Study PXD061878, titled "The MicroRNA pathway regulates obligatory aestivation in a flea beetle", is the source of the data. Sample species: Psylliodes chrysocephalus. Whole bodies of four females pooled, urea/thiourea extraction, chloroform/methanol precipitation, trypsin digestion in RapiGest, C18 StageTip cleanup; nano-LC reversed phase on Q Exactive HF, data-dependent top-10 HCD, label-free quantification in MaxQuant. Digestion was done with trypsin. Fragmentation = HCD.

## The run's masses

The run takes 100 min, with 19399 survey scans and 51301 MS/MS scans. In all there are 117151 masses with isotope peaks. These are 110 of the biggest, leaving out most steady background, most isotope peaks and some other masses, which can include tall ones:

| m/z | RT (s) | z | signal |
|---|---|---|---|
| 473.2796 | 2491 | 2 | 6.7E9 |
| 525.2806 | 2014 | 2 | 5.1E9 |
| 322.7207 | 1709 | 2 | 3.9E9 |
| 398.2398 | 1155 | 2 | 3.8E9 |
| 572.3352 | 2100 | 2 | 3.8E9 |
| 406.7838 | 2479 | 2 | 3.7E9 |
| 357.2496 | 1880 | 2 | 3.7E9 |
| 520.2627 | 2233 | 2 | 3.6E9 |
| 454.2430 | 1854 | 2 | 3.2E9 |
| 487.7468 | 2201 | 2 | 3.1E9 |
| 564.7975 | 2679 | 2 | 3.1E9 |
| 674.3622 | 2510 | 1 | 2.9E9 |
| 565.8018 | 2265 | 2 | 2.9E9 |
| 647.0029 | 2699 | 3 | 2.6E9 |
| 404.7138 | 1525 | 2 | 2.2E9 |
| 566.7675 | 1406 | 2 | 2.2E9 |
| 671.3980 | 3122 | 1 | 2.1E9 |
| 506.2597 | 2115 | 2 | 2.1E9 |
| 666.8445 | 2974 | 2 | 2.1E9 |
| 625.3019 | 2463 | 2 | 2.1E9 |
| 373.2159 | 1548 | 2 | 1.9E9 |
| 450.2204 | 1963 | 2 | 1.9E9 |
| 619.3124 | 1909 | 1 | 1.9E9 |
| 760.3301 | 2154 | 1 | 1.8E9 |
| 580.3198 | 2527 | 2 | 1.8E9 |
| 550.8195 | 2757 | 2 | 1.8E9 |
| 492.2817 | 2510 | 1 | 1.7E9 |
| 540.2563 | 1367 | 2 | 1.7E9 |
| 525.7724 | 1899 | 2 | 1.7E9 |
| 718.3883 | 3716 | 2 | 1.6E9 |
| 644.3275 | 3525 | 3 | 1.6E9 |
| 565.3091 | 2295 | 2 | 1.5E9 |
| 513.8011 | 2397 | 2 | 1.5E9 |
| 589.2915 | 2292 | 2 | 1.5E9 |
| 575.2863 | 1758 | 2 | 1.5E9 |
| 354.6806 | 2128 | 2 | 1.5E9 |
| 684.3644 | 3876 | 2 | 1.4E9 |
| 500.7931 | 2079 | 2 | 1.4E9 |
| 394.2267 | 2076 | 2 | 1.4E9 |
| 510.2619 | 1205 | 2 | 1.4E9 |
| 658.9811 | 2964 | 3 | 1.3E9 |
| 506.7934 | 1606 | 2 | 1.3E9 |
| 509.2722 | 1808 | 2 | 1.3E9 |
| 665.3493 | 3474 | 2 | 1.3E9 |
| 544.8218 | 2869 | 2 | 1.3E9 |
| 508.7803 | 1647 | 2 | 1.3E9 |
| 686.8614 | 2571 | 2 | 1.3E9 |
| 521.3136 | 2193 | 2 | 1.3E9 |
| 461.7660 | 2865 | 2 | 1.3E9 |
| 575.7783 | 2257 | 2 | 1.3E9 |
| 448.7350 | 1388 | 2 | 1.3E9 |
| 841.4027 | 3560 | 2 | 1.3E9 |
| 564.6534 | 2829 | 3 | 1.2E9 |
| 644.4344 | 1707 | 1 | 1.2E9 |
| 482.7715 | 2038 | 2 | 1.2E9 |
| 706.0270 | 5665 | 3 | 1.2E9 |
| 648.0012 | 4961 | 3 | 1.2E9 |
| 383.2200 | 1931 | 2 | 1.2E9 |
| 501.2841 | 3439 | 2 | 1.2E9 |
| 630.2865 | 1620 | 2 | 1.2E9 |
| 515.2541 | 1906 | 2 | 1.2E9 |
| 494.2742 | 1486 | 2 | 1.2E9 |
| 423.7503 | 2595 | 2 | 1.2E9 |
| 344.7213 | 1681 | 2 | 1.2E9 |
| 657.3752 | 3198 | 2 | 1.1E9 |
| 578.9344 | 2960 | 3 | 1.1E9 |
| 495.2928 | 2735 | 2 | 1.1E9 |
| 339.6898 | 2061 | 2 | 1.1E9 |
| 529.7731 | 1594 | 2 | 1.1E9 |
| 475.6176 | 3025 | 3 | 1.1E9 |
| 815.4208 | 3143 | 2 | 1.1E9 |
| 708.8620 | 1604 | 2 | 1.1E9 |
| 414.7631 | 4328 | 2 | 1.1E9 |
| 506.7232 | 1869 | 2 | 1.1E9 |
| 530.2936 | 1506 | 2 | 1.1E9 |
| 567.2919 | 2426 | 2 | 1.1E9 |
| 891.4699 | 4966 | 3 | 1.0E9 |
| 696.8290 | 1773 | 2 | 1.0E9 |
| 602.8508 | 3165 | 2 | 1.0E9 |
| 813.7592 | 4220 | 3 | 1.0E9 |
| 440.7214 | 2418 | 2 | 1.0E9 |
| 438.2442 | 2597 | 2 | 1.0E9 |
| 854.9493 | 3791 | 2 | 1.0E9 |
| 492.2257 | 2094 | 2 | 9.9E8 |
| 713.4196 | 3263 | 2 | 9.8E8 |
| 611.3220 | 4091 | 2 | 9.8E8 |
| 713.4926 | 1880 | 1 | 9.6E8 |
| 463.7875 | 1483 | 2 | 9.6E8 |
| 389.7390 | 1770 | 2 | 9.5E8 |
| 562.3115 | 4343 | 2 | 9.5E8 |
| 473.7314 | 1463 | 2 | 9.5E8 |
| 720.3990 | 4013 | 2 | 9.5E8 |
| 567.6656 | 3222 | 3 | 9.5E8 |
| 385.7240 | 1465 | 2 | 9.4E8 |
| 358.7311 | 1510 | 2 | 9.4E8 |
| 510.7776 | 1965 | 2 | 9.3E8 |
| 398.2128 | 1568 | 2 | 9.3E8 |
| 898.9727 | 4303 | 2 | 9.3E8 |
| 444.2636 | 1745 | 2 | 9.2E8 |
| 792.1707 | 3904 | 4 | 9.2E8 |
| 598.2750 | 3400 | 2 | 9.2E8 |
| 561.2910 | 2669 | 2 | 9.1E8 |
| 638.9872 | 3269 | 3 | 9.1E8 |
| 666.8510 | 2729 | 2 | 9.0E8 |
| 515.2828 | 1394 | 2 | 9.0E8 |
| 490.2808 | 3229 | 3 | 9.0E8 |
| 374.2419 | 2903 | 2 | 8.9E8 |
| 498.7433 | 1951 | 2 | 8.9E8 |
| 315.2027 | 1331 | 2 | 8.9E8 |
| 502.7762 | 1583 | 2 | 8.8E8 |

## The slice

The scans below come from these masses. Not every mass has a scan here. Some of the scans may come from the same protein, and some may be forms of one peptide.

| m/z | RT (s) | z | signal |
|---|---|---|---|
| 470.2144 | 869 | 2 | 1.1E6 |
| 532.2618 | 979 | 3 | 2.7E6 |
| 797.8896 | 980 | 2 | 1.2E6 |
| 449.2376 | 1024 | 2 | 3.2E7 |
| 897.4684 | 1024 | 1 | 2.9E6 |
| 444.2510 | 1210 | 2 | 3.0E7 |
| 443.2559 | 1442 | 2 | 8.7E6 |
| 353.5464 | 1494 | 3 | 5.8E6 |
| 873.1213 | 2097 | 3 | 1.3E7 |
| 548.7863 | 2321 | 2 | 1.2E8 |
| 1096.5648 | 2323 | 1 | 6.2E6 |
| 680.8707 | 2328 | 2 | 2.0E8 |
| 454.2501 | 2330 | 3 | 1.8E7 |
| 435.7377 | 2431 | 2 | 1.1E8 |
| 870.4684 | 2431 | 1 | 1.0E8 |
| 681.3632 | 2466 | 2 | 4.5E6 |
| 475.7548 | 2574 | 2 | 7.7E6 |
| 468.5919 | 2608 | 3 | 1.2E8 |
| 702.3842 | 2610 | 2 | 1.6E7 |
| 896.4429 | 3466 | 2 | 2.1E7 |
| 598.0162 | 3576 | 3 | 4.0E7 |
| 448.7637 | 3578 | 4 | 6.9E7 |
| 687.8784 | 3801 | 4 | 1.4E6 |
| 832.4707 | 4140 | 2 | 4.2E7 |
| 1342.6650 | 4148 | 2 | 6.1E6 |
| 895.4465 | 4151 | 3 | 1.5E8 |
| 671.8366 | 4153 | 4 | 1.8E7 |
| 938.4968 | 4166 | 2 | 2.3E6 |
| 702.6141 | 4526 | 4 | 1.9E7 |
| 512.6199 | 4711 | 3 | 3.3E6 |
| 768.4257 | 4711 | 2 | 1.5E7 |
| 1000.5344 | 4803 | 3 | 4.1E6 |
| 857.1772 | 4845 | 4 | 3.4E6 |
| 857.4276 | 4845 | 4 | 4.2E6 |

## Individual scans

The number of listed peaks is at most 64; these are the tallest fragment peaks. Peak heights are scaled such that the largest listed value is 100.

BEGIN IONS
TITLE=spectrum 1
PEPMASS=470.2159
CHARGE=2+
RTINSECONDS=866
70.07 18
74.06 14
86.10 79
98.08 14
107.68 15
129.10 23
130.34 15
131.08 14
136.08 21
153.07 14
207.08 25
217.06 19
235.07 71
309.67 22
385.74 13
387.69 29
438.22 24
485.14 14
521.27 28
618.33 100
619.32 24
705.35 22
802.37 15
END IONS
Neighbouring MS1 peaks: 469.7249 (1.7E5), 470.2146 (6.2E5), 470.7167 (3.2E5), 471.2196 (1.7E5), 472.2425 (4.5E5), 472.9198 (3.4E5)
Top candidate: M(ox)SSPPNYK (0.90)
Protein: transketolase (PSYICH_LOCUS14143, A0A9P0DD90)
Peak assignments:
70.07 Imm-P
129.10 y1-H2O
136.08 Imm-Y
207.08 a2
217.06 b2-H2O
235.07 b2
309.67 y5++
387.69 y7-H2O++
438.22 precursor-CH4SO++
521.27 y4
618.33 y5
705.35 y6

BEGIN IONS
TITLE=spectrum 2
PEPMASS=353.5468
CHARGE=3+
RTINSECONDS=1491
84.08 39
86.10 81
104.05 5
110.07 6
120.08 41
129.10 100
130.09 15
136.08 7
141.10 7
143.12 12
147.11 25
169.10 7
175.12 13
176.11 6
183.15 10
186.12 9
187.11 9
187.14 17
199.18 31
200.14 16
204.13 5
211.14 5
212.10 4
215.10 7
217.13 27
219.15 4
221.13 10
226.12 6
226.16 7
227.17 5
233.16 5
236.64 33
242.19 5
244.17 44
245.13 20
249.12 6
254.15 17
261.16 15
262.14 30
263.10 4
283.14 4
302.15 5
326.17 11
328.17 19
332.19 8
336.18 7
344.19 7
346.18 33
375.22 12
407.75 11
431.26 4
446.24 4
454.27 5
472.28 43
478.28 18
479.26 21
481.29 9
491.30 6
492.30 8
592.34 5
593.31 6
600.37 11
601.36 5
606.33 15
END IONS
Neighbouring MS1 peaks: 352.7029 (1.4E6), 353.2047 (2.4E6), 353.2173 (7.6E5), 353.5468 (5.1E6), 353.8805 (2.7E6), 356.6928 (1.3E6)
Top candidate: PFTIKPIDK (0.99)
Protein: transketolase (PSYICH_LOCUS14143, A0A9P0DD90)
Peak assignments:
84.08 Imm-K-NH3
86.10 Imm-L/I
120.08 Imm-F
129.10 y1-H2O
130.09 y1-NH3
147.11 y1
183.15 internal-PI-CO
211.14 internal-PI
217.13 a2
221.13 internal-FT-CO
226.16 internal-KP
236.64 y4++
242.19 internal-IK
245.13 b2
249.12 internal-FT
262.14 y2
326.17 internal-PID
328.17 b3-H2O
346.18 b3
375.22 y3
407.75 y7++
454.27 y4-H2O
472.28 y4
481.29 y8++
600.37 y5

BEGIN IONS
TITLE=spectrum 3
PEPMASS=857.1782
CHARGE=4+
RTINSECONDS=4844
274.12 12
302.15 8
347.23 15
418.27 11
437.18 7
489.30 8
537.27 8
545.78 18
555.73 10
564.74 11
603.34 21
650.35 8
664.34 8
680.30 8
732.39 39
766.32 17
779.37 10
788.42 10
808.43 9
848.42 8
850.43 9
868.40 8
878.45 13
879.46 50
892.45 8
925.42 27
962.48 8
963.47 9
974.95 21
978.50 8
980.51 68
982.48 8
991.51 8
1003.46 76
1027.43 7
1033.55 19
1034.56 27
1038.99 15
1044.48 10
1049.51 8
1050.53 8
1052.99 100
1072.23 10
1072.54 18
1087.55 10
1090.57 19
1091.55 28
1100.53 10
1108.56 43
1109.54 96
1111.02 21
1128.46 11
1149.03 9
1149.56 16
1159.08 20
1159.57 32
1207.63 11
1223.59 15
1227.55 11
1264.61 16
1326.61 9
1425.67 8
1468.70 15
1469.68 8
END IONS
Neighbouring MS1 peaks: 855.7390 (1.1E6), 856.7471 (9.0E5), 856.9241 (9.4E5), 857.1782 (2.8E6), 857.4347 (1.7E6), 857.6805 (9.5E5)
Top candidate: RMESFDFNTVVVDGHDVGVLVQTFENAATVK selected as M+1 (0.99)
Protein: transketolase (PSYICH_LOCUS14143, A0A9P0DD90)
Peak assignments:
347.23 y3
418.27 y4
489.30 y5
545.78 y10-H2O++
555.73 b9-H2O++
564.74 b9++
603.34 y6
732.39 y7
766.32 b6
879.46 y8
925.42 b16++
963.47 y9-NH3
974.95 b17++
980.51 y9
991.51 y19-H2O++
1003.46 b18++
1027.43 b8
1044.48 b19-NH3++
1052.99 b19++
1090.57 y10-H2O
1091.55 y10-NH3
1100.53 b20-H2O++
1108.56 y10
1109.54 b20++
1128.46 b9
1159.08 b21++
1159.57 b21++ M+1
1207.63 y11
1227.55 b10
1264.61 b23-H2O++
1326.61 b11
1425.67 b12
1468.70 b26++

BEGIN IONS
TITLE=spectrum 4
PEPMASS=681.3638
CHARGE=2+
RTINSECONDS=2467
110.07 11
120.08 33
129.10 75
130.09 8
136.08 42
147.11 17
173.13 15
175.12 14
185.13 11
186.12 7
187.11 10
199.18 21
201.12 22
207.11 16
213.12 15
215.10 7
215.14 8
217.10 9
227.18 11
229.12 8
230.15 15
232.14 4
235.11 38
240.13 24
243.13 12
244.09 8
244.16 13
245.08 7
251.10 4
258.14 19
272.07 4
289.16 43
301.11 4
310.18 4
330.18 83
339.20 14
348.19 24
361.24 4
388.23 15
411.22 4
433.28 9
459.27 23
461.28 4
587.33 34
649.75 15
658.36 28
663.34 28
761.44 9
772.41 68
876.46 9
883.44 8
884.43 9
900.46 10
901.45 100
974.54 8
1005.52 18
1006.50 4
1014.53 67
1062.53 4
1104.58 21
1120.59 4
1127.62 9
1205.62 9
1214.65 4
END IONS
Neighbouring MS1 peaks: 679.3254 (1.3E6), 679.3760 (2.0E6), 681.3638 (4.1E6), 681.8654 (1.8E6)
Top candidate: FSIIQ(deam)NAQAVGGR (0.99)
Protein: transketolase (PSYICH_LOCUS14143, A0A9P0DD90)
Peak assignments:
120.08 Imm-F
173.13 internal-SI-CO
175.12 y1
199.18 internal-II-CO
201.12 internal-SI
207.11 a2
215.14 internal-IQ(deam)-CO
217.10 b2-H2O
227.18 internal-II
232.14 y2
235.11 b2
243.13 internal-IQ(deam)
244.09 internal-Q(deam)N
289.16 y3
330.18 b3-H2O
348.19 b3
388.23 y4
433.28 a4
461.28 b4
587.33 y6
658.36 y7
772.41 y8
901.45 y9
1014.53 y10
1127.62 y11
1214.65 y12

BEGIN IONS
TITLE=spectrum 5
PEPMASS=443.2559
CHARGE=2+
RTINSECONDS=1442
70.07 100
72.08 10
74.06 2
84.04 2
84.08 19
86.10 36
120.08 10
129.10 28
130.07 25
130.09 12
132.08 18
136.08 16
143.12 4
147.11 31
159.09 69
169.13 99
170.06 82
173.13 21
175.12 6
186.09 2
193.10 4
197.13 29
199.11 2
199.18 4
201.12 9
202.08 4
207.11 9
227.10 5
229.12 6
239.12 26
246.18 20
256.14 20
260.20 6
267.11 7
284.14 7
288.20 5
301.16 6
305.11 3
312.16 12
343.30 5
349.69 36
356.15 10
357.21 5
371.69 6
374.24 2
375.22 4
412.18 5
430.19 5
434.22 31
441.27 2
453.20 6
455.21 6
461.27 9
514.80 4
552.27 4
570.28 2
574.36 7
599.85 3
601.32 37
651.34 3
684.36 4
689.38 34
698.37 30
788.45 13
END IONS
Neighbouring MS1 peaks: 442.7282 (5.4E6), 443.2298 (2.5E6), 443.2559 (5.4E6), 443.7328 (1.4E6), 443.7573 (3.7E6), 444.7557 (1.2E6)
Top candidate: PVDISNIK (0.99)
Protein: transketolase (PSYICH_LOCUS14143, A0A9P0DD90)
Peak assignments:
70.07 Imm-P
72.08 Imm-V
84.08 Imm-K-NH3
86.10 Imm-L/I
129.10 y1-H2O
130.09 y1-NH3
147.11 y1
169.13 a2
197.13 b2
260.20 y2
312.16 b3
357.21 y3-NH3
374.24 y3
430.19 internal-DISN
461.27 y4
574.36 y5
689.38 y6
788.45 y7

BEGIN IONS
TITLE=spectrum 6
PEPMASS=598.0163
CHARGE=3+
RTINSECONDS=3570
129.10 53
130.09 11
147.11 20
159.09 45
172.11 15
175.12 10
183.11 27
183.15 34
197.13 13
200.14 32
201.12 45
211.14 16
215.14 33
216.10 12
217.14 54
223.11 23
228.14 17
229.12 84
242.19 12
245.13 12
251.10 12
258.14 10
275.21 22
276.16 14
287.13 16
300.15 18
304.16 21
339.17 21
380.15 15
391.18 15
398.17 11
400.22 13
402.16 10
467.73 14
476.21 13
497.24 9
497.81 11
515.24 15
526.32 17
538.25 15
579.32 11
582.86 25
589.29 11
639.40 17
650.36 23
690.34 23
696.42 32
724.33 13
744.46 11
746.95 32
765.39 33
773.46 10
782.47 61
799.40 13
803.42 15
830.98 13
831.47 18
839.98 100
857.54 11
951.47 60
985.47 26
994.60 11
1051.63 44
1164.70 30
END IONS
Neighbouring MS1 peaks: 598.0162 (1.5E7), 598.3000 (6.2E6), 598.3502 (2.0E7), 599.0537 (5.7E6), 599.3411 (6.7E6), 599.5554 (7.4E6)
Top candidate: IDATNIIGHIQEVLKK (0.99)
Protein: transketolase (PSYICH_LOCUS14143, A0A9P0DD90)
Peak assignments:
129.10 y1-H2O
130.09 y1-NH3
147.11 y1
200.14 internal-NI-CO
201.12 a2
216.10 internal-TN
228.14 internal-NI
229.12 b2
242.19 internal-LK
275.21 y2
287.13 internal-ATN
300.15 b3
400.22 internal-ATNI
402.16 internal-DATN
497.24 b5-H2O
497.81 y8++
515.24 b5
526.32 y9++
582.86 y10++
639.40 y11++
696.42 y12++
744.46 y6
746.95 y13++
773.46 y14-H2O++
782.47 y14++
830.98 y15-H2O++
831.47 y15-NH3++
839.98 y15++
857.54 y7
994.60 y8
1051.63 y9
1164.70 y10

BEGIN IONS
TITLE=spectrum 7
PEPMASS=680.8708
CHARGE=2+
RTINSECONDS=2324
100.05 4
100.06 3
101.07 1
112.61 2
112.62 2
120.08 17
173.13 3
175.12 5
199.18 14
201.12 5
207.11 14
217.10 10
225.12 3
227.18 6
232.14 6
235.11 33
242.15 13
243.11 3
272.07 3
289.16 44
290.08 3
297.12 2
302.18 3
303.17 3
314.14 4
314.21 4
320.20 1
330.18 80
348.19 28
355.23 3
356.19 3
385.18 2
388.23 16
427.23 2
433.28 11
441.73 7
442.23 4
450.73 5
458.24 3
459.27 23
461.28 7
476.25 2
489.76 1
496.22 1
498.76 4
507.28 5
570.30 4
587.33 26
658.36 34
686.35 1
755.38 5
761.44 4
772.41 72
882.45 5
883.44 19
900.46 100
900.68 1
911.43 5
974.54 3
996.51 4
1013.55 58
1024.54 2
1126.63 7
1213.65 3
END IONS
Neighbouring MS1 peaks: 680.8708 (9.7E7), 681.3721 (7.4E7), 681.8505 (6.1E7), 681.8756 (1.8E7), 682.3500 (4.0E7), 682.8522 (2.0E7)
Compared with scan 4, the neutral mass is about 0.99 Da lighter. Shared peaks include scan 4's b4, y1, y2, y3, y4, y6, y7 and y8. Shifted by that mass: scan 4's y9 to 900.46, y10 to 1013.55, y11 to 1126.63.
Top candidate: FSIIQNAQAVGGR (0.99)
Protein: transketolase (PSYICH_LOCUS14143, A0A9P0DD90)
Peak assignments:
101.07 Imm-Q
120.08 Imm-F
173.13 internal-SI-CO
175.12 y1
199.18 internal-II-CO
201.12 internal-SI
207.11 a2
217.10 b2-H2O
227.18 internal-II
232.14 y2
235.11 b2
242.15 internal-IQ
243.11 internal-QN
289.16 y3
314.14 internal-QNA
314.21 internal-SII
320.20 a3
330.18 b3-H2O
348.19 b3
355.23 internal-IIQ
356.19 internal-IQN
385.18 internal-NAQA
388.23 y4
433.28 a4
450.73 y9++
459.27 y5
461.28 b4
498.76 y10-NH3++
507.28 y10++
570.30 y6-NH3
587.33 y6
658.36 y7
686.35 b6-NH3
755.38 y8-NH3
772.41 y8
883.44 y9-NH3
900.46 y9
996.51 y10-NH3
1013.55 y10
1126.63 y11

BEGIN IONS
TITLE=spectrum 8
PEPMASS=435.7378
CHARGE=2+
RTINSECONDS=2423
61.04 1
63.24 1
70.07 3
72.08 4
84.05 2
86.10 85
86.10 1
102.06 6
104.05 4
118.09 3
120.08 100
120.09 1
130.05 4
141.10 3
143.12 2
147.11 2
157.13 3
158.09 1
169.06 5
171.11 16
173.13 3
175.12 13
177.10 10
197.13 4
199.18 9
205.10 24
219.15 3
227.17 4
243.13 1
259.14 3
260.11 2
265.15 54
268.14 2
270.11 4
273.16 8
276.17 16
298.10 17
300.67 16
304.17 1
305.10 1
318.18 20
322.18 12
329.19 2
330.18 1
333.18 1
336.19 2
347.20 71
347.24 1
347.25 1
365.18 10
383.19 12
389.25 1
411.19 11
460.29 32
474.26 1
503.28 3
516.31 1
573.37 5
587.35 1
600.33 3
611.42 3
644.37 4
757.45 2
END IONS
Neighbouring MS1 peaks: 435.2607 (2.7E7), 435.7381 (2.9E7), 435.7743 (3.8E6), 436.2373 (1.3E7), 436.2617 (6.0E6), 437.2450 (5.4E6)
Top candidate: (pyro)-QGELLATR (0.99)
Protein: transketolase (PSYICH_LOCUS14143, A0A9P0DD90)
Peak assignments:
84.05 a1
86.10 Imm-L/I
102.06 Imm-E
158.09 y1-NH3
169.06 b2
175.12 y1
199.18 internal-LL-CO
227.17 internal-LL
243.13 internal-EL
259.14 y2-NH3
270.11 a3
276.17 y2
298.10 b3
329.19 y3-H2O
330.18 y3-NH3
347.20 y3
383.19 a4
411.19 b4
460.29 y4
573.37 y5

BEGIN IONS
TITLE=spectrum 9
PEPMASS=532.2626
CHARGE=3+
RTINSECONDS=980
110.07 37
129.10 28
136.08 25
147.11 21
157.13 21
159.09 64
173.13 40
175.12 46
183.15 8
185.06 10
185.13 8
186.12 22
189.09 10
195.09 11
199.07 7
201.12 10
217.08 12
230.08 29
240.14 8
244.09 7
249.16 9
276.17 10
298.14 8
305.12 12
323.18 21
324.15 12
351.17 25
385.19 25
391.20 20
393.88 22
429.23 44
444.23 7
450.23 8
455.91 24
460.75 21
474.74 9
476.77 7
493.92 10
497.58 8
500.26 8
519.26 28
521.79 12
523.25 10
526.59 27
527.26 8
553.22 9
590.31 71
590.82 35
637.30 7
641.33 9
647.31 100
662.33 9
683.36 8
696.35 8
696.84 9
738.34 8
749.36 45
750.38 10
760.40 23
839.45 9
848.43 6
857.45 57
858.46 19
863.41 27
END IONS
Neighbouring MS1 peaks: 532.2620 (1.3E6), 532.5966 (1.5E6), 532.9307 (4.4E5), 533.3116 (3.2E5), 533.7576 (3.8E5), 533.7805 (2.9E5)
Top candidate: DNWHGKPLGAQSER (0.99)
Protein: transketolase (PSYICH_LOCUS14143, A0A9P0DD90)
Peak assignments:
110.07 Imm-H
159.09 Imm-W
175.12 y1
186.12 internal-GK
189.09 internal-SE-CO
195.09 internal-HG
199.07 internal-SE-H2O
217.08 internal-SE
230.08 b2
323.18 internal-HGK
324.15 internal-WH
391.20 y3
393.88 y11+++
429.23 y8++
455.91 y12+++
474.74 b8++
493.92 y13+++
519.26 y4
521.79 y10++
526.59 precursor-NH3+++
553.22 b4
590.31 y11++
637.30 b12-H2O++
647.31 y6
683.36 y12++
738.34 b6
760.40 y7
839.45 y8-H2O
857.45 y8

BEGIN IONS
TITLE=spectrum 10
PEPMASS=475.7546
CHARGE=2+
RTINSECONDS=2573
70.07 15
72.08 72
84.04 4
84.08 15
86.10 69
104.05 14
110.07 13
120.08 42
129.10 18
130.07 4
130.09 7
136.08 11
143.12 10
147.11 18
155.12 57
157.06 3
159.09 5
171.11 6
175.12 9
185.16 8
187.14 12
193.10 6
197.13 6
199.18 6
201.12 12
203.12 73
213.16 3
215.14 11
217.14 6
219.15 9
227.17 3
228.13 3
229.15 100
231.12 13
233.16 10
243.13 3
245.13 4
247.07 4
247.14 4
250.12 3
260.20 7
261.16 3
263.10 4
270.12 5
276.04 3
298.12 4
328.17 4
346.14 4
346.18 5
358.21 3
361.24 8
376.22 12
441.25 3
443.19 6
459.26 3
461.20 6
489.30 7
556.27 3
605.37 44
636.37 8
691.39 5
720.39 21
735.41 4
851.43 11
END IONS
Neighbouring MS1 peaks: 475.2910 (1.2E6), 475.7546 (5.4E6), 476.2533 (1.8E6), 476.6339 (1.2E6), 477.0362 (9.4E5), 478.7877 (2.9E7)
Top candidate: VMDPFTIK (0.99)
Protein: transketolase (PSYICH_LOCUS14143, A0A9P0DD90)
Peak assignments:
70.07 Imm-P
72.08 Imm-V
84.08 Imm-K-NH3
86.10 Imm-L/I
104.05 Imm-M
120.08 Imm-F
129.10 y1-H2O
130.09 y1-NH3
147.11 y1
187.14 internal-TI-CO
197.13 internal-TI-H2O
203.12 a2
215.14 internal-TI
231.12 b2
245.13 internal-PF
247.07 internal-MD
260.20 y2
346.14 b3
361.24 y3
459.26 internal-PFTI
461.20 internal-DPFT
605.37 y5
720.39 y6
851.43 y7

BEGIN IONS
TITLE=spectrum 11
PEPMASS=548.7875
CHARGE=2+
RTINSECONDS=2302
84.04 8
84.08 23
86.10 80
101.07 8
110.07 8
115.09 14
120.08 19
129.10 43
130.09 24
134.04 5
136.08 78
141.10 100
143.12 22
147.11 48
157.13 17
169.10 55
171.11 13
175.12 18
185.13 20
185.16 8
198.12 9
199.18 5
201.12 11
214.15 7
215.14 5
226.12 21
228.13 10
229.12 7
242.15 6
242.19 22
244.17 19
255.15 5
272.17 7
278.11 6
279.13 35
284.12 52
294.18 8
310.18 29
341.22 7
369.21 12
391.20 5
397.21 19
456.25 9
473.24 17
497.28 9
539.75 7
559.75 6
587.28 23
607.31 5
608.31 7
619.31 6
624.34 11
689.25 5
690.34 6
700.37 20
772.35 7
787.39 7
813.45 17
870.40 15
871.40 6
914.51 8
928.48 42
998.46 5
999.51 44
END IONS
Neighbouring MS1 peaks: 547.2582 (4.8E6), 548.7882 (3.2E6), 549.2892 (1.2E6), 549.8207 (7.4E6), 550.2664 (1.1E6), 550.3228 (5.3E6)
Top candidate: PADLLNYYK (0.99)
Protein: transketolase (PSYICH_LOCUS14143, A0A9P0DD90)
Peak assignments:
84.08 Imm-K-NH3
86.10 Imm-L/I
129.10 y1-H2O
130.09 y1-NH3
136.08 Imm-Y
141.10 a2
147.11 y1
169.10 b2
201.12 internal-DL-CO
228.13 internal-LN
229.12 internal-DL
278.11 internal-NY
284.12 b3
310.18 y2
341.22 internal-LLN
369.21 a4
391.20 internal-LNY
397.21 b4
456.25 internal-DLLN
473.24 y3
587.28 y4
607.31 b6-NH3
624.34 b6
700.37 y5
787.39 b7
813.45 y6
928.48 y7
999.51 y8

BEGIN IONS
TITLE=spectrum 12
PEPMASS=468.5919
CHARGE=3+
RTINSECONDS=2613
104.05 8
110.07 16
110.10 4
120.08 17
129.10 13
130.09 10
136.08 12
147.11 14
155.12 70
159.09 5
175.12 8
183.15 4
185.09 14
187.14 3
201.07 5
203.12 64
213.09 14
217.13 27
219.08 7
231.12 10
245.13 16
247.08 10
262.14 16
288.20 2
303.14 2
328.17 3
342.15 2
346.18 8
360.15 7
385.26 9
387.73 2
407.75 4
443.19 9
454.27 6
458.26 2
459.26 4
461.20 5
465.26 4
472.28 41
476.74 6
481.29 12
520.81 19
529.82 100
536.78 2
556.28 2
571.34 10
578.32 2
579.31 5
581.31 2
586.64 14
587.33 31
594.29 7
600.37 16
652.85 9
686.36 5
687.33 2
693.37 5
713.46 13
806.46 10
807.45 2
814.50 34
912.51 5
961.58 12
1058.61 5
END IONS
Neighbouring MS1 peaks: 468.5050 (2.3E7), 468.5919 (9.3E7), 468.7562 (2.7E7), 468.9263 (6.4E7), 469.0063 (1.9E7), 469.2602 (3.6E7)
Against scan 2, the neutral mass is about 345.14 Da heavier. Recurring here: scan 2's y1, y2, y4, y5, y7++ and y8++.
Top candidate: VMDPFTIKPIDK (0.99)
Protein: transketolase (PSYICH_LOCUS14143, A0A9P0DD90)
Peak assignments:
104.05 Imm-M
120.08 Imm-F
129.10 y1-H2O
130.09 y1-NH3
147.11 y1
185.09 internal-DP-CO
203.12 a2
213.09 internal-DP
217.13 internal-PF-CO
219.08 internal-MD-CO
231.12 b2
245.13 internal-PF
247.08 internal-MD
262.14 y2
360.15 internal-DPF
407.75 y7++
443.19 b4
454.27 y4-H2O
459.26 internal-PFTI
461.20 internal-DPFT
472.28 y4
481.29 y8++
520.81 y9-H2O++
529.82 y9++
578.32 y10-H2O++
587.33 y10++
600.37 y5
652.85 y11++
713.46 y6
814.50 y7
961.58 y8
1058.61 y9

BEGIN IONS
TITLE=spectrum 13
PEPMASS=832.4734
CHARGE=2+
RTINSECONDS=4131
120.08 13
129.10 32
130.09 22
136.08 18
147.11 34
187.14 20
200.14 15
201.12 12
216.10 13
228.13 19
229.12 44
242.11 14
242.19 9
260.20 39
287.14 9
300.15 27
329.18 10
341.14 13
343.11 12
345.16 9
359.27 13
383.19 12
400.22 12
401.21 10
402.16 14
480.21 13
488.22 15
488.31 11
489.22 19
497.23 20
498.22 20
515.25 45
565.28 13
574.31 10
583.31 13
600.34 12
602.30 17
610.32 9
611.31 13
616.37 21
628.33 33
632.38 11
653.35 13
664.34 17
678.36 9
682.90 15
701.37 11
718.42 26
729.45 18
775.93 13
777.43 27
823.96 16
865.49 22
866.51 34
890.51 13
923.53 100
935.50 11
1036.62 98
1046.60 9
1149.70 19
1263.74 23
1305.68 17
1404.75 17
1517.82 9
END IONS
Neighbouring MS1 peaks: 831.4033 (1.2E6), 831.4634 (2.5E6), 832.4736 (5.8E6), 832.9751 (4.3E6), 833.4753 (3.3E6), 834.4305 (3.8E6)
Relative to scan 6, the neutral mass is about 128.09 Da lighter. Recurring here: scan 6's b2, b3, b5 and y1. Shifted by that mass: that scan's y6 to 616.37 (y5 here), y7 to 729.45 (y6 here), y8 to 866.51 (y7 here), y9 to 923.53 (y8 here), y10 to 1036.62 (y9 here).
Top candidate: IDATNIIGHIQEVLK (0.99)
Protein: transketolase (PSYICH_LOCUS14143, A0A9P0DD90)
Peak assignments:
129.10 y1-H2O
130.09 y1-NH3
147.11 y1
200.14 internal-NI-CO
201.12 a2
216.10 internal-TN
228.13 internal-NI
229.12 b2
242.19 y2-H2O
260.20 y2
287.14 internal-ATN
300.15 b3
329.18 internal-TNI
359.27 y3
383.19 b4-H2O
400.22 internal-ATNI
401.21 b4
402.16 internal-DATN
488.31 y4
497.23 b5-H2O
498.22 b5-NH3
515.25 b5
600.34 a6
610.32 b6-H2O
611.31 b6-NH3
616.37 y5
628.33 b6
632.38 y11++
653.35 b12++
682.90 y12++
718.42 y13++
729.45 y6
775.93 y14++
823.96 precursor-NH3++
866.51 y7
923.53 y8
935.50 b9
1036.62 y9
1149.70 y10
1263.74 y11
1305.68 b12
1404.75 b13
1517.82 b14

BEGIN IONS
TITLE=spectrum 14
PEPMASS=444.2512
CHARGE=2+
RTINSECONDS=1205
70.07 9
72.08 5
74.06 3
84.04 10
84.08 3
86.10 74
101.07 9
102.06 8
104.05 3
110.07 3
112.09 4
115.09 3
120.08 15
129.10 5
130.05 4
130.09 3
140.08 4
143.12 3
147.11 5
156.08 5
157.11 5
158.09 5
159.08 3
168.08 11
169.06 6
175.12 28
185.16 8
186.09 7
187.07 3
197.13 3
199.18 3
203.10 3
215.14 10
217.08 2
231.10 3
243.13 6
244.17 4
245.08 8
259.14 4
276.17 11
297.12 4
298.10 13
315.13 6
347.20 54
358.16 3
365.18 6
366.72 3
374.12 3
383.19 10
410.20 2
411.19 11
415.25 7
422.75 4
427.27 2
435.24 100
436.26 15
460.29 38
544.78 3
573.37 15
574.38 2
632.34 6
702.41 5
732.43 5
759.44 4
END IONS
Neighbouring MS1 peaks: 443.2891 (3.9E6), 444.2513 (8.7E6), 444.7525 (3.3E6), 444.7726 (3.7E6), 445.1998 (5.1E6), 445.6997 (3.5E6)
Relative to scan 8, the neutral mass is about 17.03 Da heavier. The peaks in common include scan 8's y1, y2, y3, y4 and y5. Shifted by that mass: scan 8's b2 to 186.09, b3 to 315.13.
Top candidate: QGELLATR (0.99)
Protein: transketolase (PSYICH_LOCUS14143, A0A9P0DD90)
Peak assignments:
74.06 Imm-T
84.04 Imm-E-H2O
86.10 Imm-L/I
101.07 a1
102.06 Imm-E
112.09 Imm-R-NH3
157.11 y1-H2O
158.09 a2
159.08 internal-GE-CO
168.08 b2-H2O
169.06 b2-NH3
175.12 y1
186.09 b2
187.07 internal-GE
215.14 internal-EL-CO
243.13 internal-EL
259.14 y2-NH3
276.17 y2
297.12 b3-H2O
298.10 b3-NH3
315.13 b3
347.20 y3
410.20 b4-H2O
411.19 b4-NH3
435.24 precursor-H2O++
460.29 y4
573.37 y5
702.41 y6
759.44 y7

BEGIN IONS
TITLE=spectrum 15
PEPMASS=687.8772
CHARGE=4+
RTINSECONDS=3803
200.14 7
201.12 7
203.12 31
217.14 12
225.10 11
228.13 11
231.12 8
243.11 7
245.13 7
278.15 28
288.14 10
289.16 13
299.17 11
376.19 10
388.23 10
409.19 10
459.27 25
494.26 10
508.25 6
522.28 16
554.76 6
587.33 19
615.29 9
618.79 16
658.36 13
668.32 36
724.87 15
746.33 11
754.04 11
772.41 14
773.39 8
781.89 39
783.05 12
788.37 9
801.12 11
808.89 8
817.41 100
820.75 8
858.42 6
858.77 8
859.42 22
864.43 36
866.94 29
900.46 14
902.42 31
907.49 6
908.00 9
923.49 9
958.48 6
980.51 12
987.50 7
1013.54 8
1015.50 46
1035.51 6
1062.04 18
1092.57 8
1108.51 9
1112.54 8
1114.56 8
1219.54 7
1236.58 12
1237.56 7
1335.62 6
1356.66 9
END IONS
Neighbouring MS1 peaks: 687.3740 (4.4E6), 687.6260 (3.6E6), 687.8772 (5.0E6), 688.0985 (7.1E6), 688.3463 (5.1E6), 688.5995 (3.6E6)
Top candidate: VMDPFTIKPIDKFSIIQNAQAVGGR selected as M+3 (0.90)
Protein: transketolase (PSYICH_LOCUS14143, A0A9P0DD90)
Peak assignments:
203.12 a2
231.12 b2
289.16 y3
388.23 y4
459.27 y5
587.33 y6
658.36 y7
772.41 y8
900.46 y9
907.49 y17++
1013.54 y10

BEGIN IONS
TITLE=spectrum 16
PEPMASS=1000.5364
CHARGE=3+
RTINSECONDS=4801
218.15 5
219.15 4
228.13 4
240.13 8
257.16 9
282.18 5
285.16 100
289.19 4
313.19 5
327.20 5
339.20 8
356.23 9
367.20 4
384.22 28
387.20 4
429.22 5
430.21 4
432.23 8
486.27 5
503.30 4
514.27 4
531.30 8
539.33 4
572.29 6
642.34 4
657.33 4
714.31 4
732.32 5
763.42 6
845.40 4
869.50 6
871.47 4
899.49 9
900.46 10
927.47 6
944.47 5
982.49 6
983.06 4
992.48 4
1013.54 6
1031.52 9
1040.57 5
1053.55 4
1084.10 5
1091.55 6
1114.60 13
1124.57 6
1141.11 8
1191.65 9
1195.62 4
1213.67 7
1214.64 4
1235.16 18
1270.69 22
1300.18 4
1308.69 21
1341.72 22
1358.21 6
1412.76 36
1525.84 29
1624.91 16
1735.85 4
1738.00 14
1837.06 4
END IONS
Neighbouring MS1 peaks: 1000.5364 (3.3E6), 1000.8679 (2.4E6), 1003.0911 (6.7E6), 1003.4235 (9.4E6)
Top candidate: ANVVFSTNSDQVLVIAAGVTLHETMLAAK (0.99)
Protein: transketolase (PSYICH_LOCUS14143, A0A9P0DD90)
Peak assignments:
218.15 y2
228.13 internal-QV
257.16 a3
285.16 b3
289.19 y3
313.19 internal-NVV
356.23 a4
367.20 b4-NH3
384.22 b4
503.30 a5
514.27 b5-NH3
531.30 b5
763.42 y7
869.50 y17++
900.46 y8
983.06 y19++
1013.54 y9
1040.57 y20++
1084.10 y21++
1114.60 y10
1141.11 y22++
1191.65 y23++
1213.67 y11
1235.16 y24++
1270.69 y12
1300.18 y25-NH3++
1308.69 y25++
1341.72 y13
1358.21 y26++
1412.76 y14
1525.84 y15
1624.91 y16
1738.00 y17
1837.06 y18

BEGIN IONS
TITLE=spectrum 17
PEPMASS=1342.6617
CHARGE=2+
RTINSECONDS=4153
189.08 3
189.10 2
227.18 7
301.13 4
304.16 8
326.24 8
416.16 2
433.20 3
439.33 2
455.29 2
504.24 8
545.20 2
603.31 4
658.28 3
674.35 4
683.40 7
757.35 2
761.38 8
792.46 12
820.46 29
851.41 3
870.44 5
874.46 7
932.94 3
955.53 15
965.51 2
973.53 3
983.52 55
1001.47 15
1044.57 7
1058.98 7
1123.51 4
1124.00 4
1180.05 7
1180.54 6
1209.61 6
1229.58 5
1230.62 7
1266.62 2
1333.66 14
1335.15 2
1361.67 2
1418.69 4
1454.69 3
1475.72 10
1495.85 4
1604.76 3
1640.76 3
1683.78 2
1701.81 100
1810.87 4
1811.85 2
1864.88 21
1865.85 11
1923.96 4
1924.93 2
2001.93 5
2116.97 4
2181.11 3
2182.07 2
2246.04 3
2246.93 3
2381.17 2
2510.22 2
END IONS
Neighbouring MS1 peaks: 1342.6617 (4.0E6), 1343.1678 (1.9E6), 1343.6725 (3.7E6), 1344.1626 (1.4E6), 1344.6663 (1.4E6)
Top candidate: ILVIEDHYPEGGMGEAVLSAVAEER (0.99)
Protein: transketolase (PSYICH_LOCUS14143, A0A9P0DD90)
Peak assignments:
227.18 b2
301.13 internal-HY
304.16 y2
326.24 b3
416.16 internal-DHY
433.20 y3
439.33 b4
455.29 internal-LVIE
504.24 y4
545.20 internal-EDHY
603.31 y5
674.35 y6
683.40 b6
761.38 y7
792.46 a7
820.46 b7
851.41 y17++
874.46 y8
932.94 y18++
955.53 y9-H2O
965.51 b8-H2O
973.53 y9
983.52 b8
1001.47 y19++
1044.57 y10
1058.98 y20++
1123.51 y21++
1180.05 y22++
1209.61 b10
1229.58 y23++
1230.62 y12
1333.66 precursor-H2O++
1361.67 y13
1418.69 y14
1454.69 b13
1475.72 y15
1604.76 y16
1640.76 b15
1701.81 y17
1810.87 b17
1864.88 y18
1923.96 b18
2001.93 y19
2116.97 y20
2181.11 b21
2381.17 b23
2510.22 b24

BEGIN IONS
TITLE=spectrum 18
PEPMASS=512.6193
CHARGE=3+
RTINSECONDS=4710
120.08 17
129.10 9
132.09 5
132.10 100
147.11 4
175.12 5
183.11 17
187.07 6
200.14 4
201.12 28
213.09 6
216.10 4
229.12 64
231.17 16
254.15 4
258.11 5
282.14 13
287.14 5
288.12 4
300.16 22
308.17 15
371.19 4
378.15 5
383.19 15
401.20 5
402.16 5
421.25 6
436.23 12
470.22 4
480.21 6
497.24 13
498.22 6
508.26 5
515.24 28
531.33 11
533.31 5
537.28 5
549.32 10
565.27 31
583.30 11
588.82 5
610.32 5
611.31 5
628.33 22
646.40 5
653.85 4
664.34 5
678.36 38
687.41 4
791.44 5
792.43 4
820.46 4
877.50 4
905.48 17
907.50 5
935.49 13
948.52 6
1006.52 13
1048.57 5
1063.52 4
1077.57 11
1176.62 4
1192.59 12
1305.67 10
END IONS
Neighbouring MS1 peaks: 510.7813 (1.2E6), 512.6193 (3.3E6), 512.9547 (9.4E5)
Relative to scan 13, the neutral mass is about 128.10 Da lighter. Shared peaks include that scan's b2, b3, b4, b5, b6, b9 and b12. Shifted by that mass: scan 13's y2 to 132.10 (y1 here), y3 to 231.17 (y2 here).
Top candidate: IDATNIIGHIQEVL (0.99)
Protein: transketolase (PSYICH_LOCUS14143, A0A9P0DD90)
Peak assignments:
132.10 y1
187.07 internal-DA
201.12 a2
216.10 internal-TN
229.12 b2
231.17 y2
258.11 internal-QE
282.14 b3-H2O
287.14 internal-ATN
288.12 internal-DAT
300.16 b3
308.17 internal-IGH
371.19 internal-IQE
383.19 b4-H2O
401.20 b4
402.16 internal-DATN
421.25 internal-IIGH
436.23 internal-GHIQ
497.24 b5-H2O
498.22 b5-NH3
515.24 b5
588.82 b11++
610.32 b6-H2O
611.31 b6-NH3
628.33 b6
907.50 a9
935.49 b9
1048.57 b10
1176.62 b11
1305.67 b12

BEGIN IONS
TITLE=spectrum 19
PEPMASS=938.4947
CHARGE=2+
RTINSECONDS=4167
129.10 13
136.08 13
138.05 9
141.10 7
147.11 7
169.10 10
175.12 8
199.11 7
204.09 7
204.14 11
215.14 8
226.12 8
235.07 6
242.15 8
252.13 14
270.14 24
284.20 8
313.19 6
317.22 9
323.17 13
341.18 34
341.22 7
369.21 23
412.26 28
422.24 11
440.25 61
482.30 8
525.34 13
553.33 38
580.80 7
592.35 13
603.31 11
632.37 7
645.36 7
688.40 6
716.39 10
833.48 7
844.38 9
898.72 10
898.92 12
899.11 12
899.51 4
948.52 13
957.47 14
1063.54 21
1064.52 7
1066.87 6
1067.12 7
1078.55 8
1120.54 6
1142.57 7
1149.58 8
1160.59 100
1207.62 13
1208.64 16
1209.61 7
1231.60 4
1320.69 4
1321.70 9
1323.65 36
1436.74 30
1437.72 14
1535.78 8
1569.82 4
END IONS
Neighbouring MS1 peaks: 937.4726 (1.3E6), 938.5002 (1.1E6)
Top candidate: APTAVIYPN(deam)DQIFQIGK (0.99)
Protein: transketolase (PSYICH_LOCUS14143, A0A9P0DD90)
Peak assignments:
129.10 y1-H2O
136.08 Imm-Y
141.10 a2
147.11 y1
169.10 b2
199.11 internal-PT
204.14 y2
242.15 a3
252.13 b3-H2O
270.14 b3
284.20 internal-AVI
313.19 a4
317.22 y3
323.17 b4-H2O
341.18 b4
369.21 internal-PTAV
412.26 a5
422.24 b5-H2O
440.25 b5
482.30 internal-PTAVI
525.34 a6
553.33 b6
580.80 y10++
592.35 y5
645.36 internal-PTAVIY
688.40 y6-NH3
716.39 b7
833.48 y7
948.52 y8
1063.54 y9
1142.57 y10-H2O
1160.59 y10
1323.65 y11
1436.74 y12

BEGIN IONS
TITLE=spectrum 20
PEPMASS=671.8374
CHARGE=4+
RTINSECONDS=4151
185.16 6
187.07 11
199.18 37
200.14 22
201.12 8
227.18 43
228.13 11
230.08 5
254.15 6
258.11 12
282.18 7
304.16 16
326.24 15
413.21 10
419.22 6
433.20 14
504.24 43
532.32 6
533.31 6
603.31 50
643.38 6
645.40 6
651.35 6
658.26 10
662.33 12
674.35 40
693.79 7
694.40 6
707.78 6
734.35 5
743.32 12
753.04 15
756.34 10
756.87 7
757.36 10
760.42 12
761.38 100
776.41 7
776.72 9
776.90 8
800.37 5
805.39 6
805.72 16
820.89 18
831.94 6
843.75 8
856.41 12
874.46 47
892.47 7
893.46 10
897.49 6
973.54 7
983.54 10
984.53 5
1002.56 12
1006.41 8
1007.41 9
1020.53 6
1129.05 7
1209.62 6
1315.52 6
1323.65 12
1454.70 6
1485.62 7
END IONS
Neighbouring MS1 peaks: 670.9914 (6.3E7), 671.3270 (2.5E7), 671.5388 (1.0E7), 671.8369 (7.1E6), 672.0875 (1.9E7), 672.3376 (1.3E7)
The same neutral mass as scan 17, at another charge and at about the same time. Shared peaks include scan 17's y2, y3, y4, y5, y6, y7, y8 and y9.
Top candidate: ILVIEDHYPEGGMGEAVLSAVAEER (0.99)
Protein: transketolase (PSYICH_LOCUS14143, A0A9P0DD90)
Peak assignments:
187.07 internal-EG
199.18 a2
201.12 internal-LS
227.18 b2
258.11 internal-GEA
304.16 y2
326.24 b3
433.20 y3
504.24 y4
603.31 y5
662.33 b12++
674.35 y6
761.38 y7
820.89 b15++
856.41 b16++
874.46 y8
973.54 y9
1209.62 b10
1323.65 b12
1454.70 b13

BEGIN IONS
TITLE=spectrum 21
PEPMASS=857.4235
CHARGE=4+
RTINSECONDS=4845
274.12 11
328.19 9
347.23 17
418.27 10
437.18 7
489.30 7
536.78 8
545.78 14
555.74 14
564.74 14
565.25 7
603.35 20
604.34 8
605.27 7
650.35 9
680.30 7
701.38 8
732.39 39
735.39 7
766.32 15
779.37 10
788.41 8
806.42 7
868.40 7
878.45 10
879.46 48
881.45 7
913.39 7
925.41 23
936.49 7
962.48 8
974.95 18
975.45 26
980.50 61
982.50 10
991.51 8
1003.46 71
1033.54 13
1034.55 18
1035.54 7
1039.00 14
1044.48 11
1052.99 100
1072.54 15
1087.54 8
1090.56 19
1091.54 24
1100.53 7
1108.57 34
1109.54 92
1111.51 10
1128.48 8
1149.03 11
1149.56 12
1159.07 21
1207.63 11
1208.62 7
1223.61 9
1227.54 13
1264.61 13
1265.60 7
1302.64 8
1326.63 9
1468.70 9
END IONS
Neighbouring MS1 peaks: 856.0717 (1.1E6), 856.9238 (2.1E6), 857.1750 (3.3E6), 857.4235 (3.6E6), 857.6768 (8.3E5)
Top candidate: RMESFDFNTVVVDGHDVGVLVQTFENAATVK selected as M+2 (0.98)
Protein: transketolase (PSYICH_LOCUS14143, A0A9P0DD90)
Peak assignments:
347.23 y3
418.27 y4
489.30 y5
545.78 y10-H2O++
555.74 b9-H2O++
564.74 b9++
603.35 y6
605.27 b10-H2O++
732.39 y7
766.32 b6
879.46 y8
913.39 b7
925.41 b16++
962.48 y9-H2O
974.95 b17++
975.45 b17++ M+1
980.50 y9
991.51 y19-H2O++
1003.46 b18++
1044.48 b19-NH3++
1052.99 b19++
1090.56 y10-H2O
1091.54 y10-NH3
1100.53 b20-H2O++
1108.57 y10
1109.54 b20++
1128.48 b9
1159.07 b21++
1207.63 y11
1227.54 b10
1264.61 b23-H2O++
1326.63 b11
1468.70 b26++

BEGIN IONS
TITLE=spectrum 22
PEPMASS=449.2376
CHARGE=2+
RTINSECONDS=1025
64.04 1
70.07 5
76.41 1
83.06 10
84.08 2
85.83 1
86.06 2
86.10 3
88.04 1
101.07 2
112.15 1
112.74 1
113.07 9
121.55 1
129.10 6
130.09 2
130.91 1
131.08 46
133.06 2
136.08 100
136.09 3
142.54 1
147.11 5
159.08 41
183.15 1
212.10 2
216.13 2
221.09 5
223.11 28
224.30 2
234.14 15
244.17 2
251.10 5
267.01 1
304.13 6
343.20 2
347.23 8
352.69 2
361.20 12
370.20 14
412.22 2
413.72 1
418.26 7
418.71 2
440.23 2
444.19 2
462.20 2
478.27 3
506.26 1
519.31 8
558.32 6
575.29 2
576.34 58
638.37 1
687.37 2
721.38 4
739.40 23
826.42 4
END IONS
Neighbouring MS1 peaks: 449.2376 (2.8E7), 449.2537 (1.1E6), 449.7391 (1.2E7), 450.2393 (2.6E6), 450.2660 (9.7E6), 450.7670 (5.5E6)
Top candidate: ASYGTALSK (0.99)
Protein: transketolase (PSYICH_LOCUS14143, A0A9P0DD90)
Peak assignments:
84.08 Imm-K-NH3
86.10 Imm-L/I
129.10 y1-H2O
130.09 y1-NH3
131.08 a2
136.08 Imm-Y
147.11 y1
159.08 b2
216.13 y2-H2O
221.09 internal-YG
223.11 internal-SY-CO
234.14 y2
251.10 internal-SY
304.13 b3-H2O
343.20 internal-GTAL
347.23 y3
361.20 y7-H2O++
370.20 y7++
413.72 y8++
418.26 y4
440.23 precursor-H2O++
462.20 b5-H2O
519.31 y5
558.32 y6-H2O
576.34 y6
721.38 y7-H2O
739.40 y7
826.42 y8

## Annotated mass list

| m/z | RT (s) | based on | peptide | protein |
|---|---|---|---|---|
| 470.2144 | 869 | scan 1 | M(ox)SSPPNYK | transketolase (A0A9P0DD90) |
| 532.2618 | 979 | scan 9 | DNWHGKPLGAQSER | transketolase (A0A9P0DD90) |
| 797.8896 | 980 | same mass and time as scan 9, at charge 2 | DNWHGKPLGAQSER | transketolase (A0A9P0DD90) |
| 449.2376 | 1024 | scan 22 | ASYGTALSK | transketolase (A0A9P0DD90) |
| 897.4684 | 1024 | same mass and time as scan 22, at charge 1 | ASYGTALSK | transketolase (A0A9P0DD90) |
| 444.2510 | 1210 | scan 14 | QGELLATR | transketolase (A0A9P0DD90) |
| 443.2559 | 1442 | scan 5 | PVDISNIK | transketolase (A0A9P0DD90) |
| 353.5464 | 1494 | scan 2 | PFTIKPIDK | transketolase (A0A9P0DD90) |
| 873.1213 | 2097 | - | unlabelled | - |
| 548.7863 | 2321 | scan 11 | PADLLNYYK | transketolase (A0A9P0DD90) |
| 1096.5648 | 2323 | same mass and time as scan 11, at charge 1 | PADLLNYYK | transketolase (A0A9P0DD90) |
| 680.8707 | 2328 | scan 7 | FSIIQNAQAVGGR | transketolase (A0A9P0DD90) |
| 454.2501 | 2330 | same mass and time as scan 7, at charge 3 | FSIIQNAQAVGGR | transketolase (A0A9P0DD90) |
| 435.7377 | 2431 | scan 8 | (pyro)-QGELLATR | transketolase (A0A9P0DD90) |
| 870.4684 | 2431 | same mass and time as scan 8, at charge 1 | (pyro)-QGELLATR | transketolase (A0A9P0DD90) |
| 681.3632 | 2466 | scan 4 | FSIIQ(deam)NAQAVGGR | transketolase (A0A9P0DD90) |
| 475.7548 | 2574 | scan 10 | VMDPFTIK | transketolase (A0A9P0DD90) |
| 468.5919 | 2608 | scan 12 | VMDPFTIKPIDK | transketolase (A0A9P0DD90) |
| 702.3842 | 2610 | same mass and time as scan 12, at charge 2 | VMDPFTIKPIDK | transketolase (A0A9P0DD90) |
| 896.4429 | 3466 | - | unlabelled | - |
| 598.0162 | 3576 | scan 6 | IDATNIIGHIQEVLKK | transketolase (A0A9P0DD90) |
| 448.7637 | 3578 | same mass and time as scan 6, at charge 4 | IDATNIIGHIQEVLKK | transketolase (A0A9P0DD90) |
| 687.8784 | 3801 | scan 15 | VMDPFTIKPIDKFSIIQNAQAVGGR selected as M+3 | transketolase (A0A9P0DD90) |
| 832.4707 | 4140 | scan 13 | IDATNIIGHIQEVLK | transketolase (A0A9P0DD90) |
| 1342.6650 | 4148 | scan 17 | ILVIEDHYPEGGMGEAVLSAVAEER | transketolase (A0A9P0DD90) |
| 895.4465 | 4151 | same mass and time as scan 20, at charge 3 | ILVIEDHYPEGGMGEAVLSAVAEER | transketolase (A0A9P0DD90) |
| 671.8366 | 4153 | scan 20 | ILVIEDHYPEGGMGEAVLSAVAEER | transketolase (A0A9P0DD90) |
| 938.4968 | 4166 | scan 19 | APTAVIYPN(deam)DQIFQIGK | transketolase (A0A9P0DD90) |
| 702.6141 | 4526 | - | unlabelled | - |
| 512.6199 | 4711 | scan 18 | IDATNIIGHIQEVL | transketolase (A0A9P0DD90) |
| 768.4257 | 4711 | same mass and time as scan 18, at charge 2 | IDATNIIGHIQEVL | transketolase (A0A9P0DD90) |
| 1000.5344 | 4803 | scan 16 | ANVVFSTNSDQVLVIAAGVTLHETMLAAK | transketolase (A0A9P0DD90) |
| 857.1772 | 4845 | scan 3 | RMESFDFNTVVVDGHDVGVLVQTFENAATVK selected as M+1 | transketolase (A0A9P0DD90) |
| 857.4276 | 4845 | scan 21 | RMESFDFNTVVVDGHDVGVLVQTFENAATVK selected as M+2 | transketolase (A0A9P0DD90) |

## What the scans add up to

- Scans 1, 2, 3, 4, 5, 6, 7, 8, 9, 10, 11, 12, 13, 14, 15, 16, 17, 18, 19, 20, 21 and 22: 18 peptides of transketolase (PSYICH_LOCUS14143, A0A9P0DD90). These scans cover residues 201-231, 254-267, 295-327, 474-519, 530-579 and 597-621 of its 621 residues.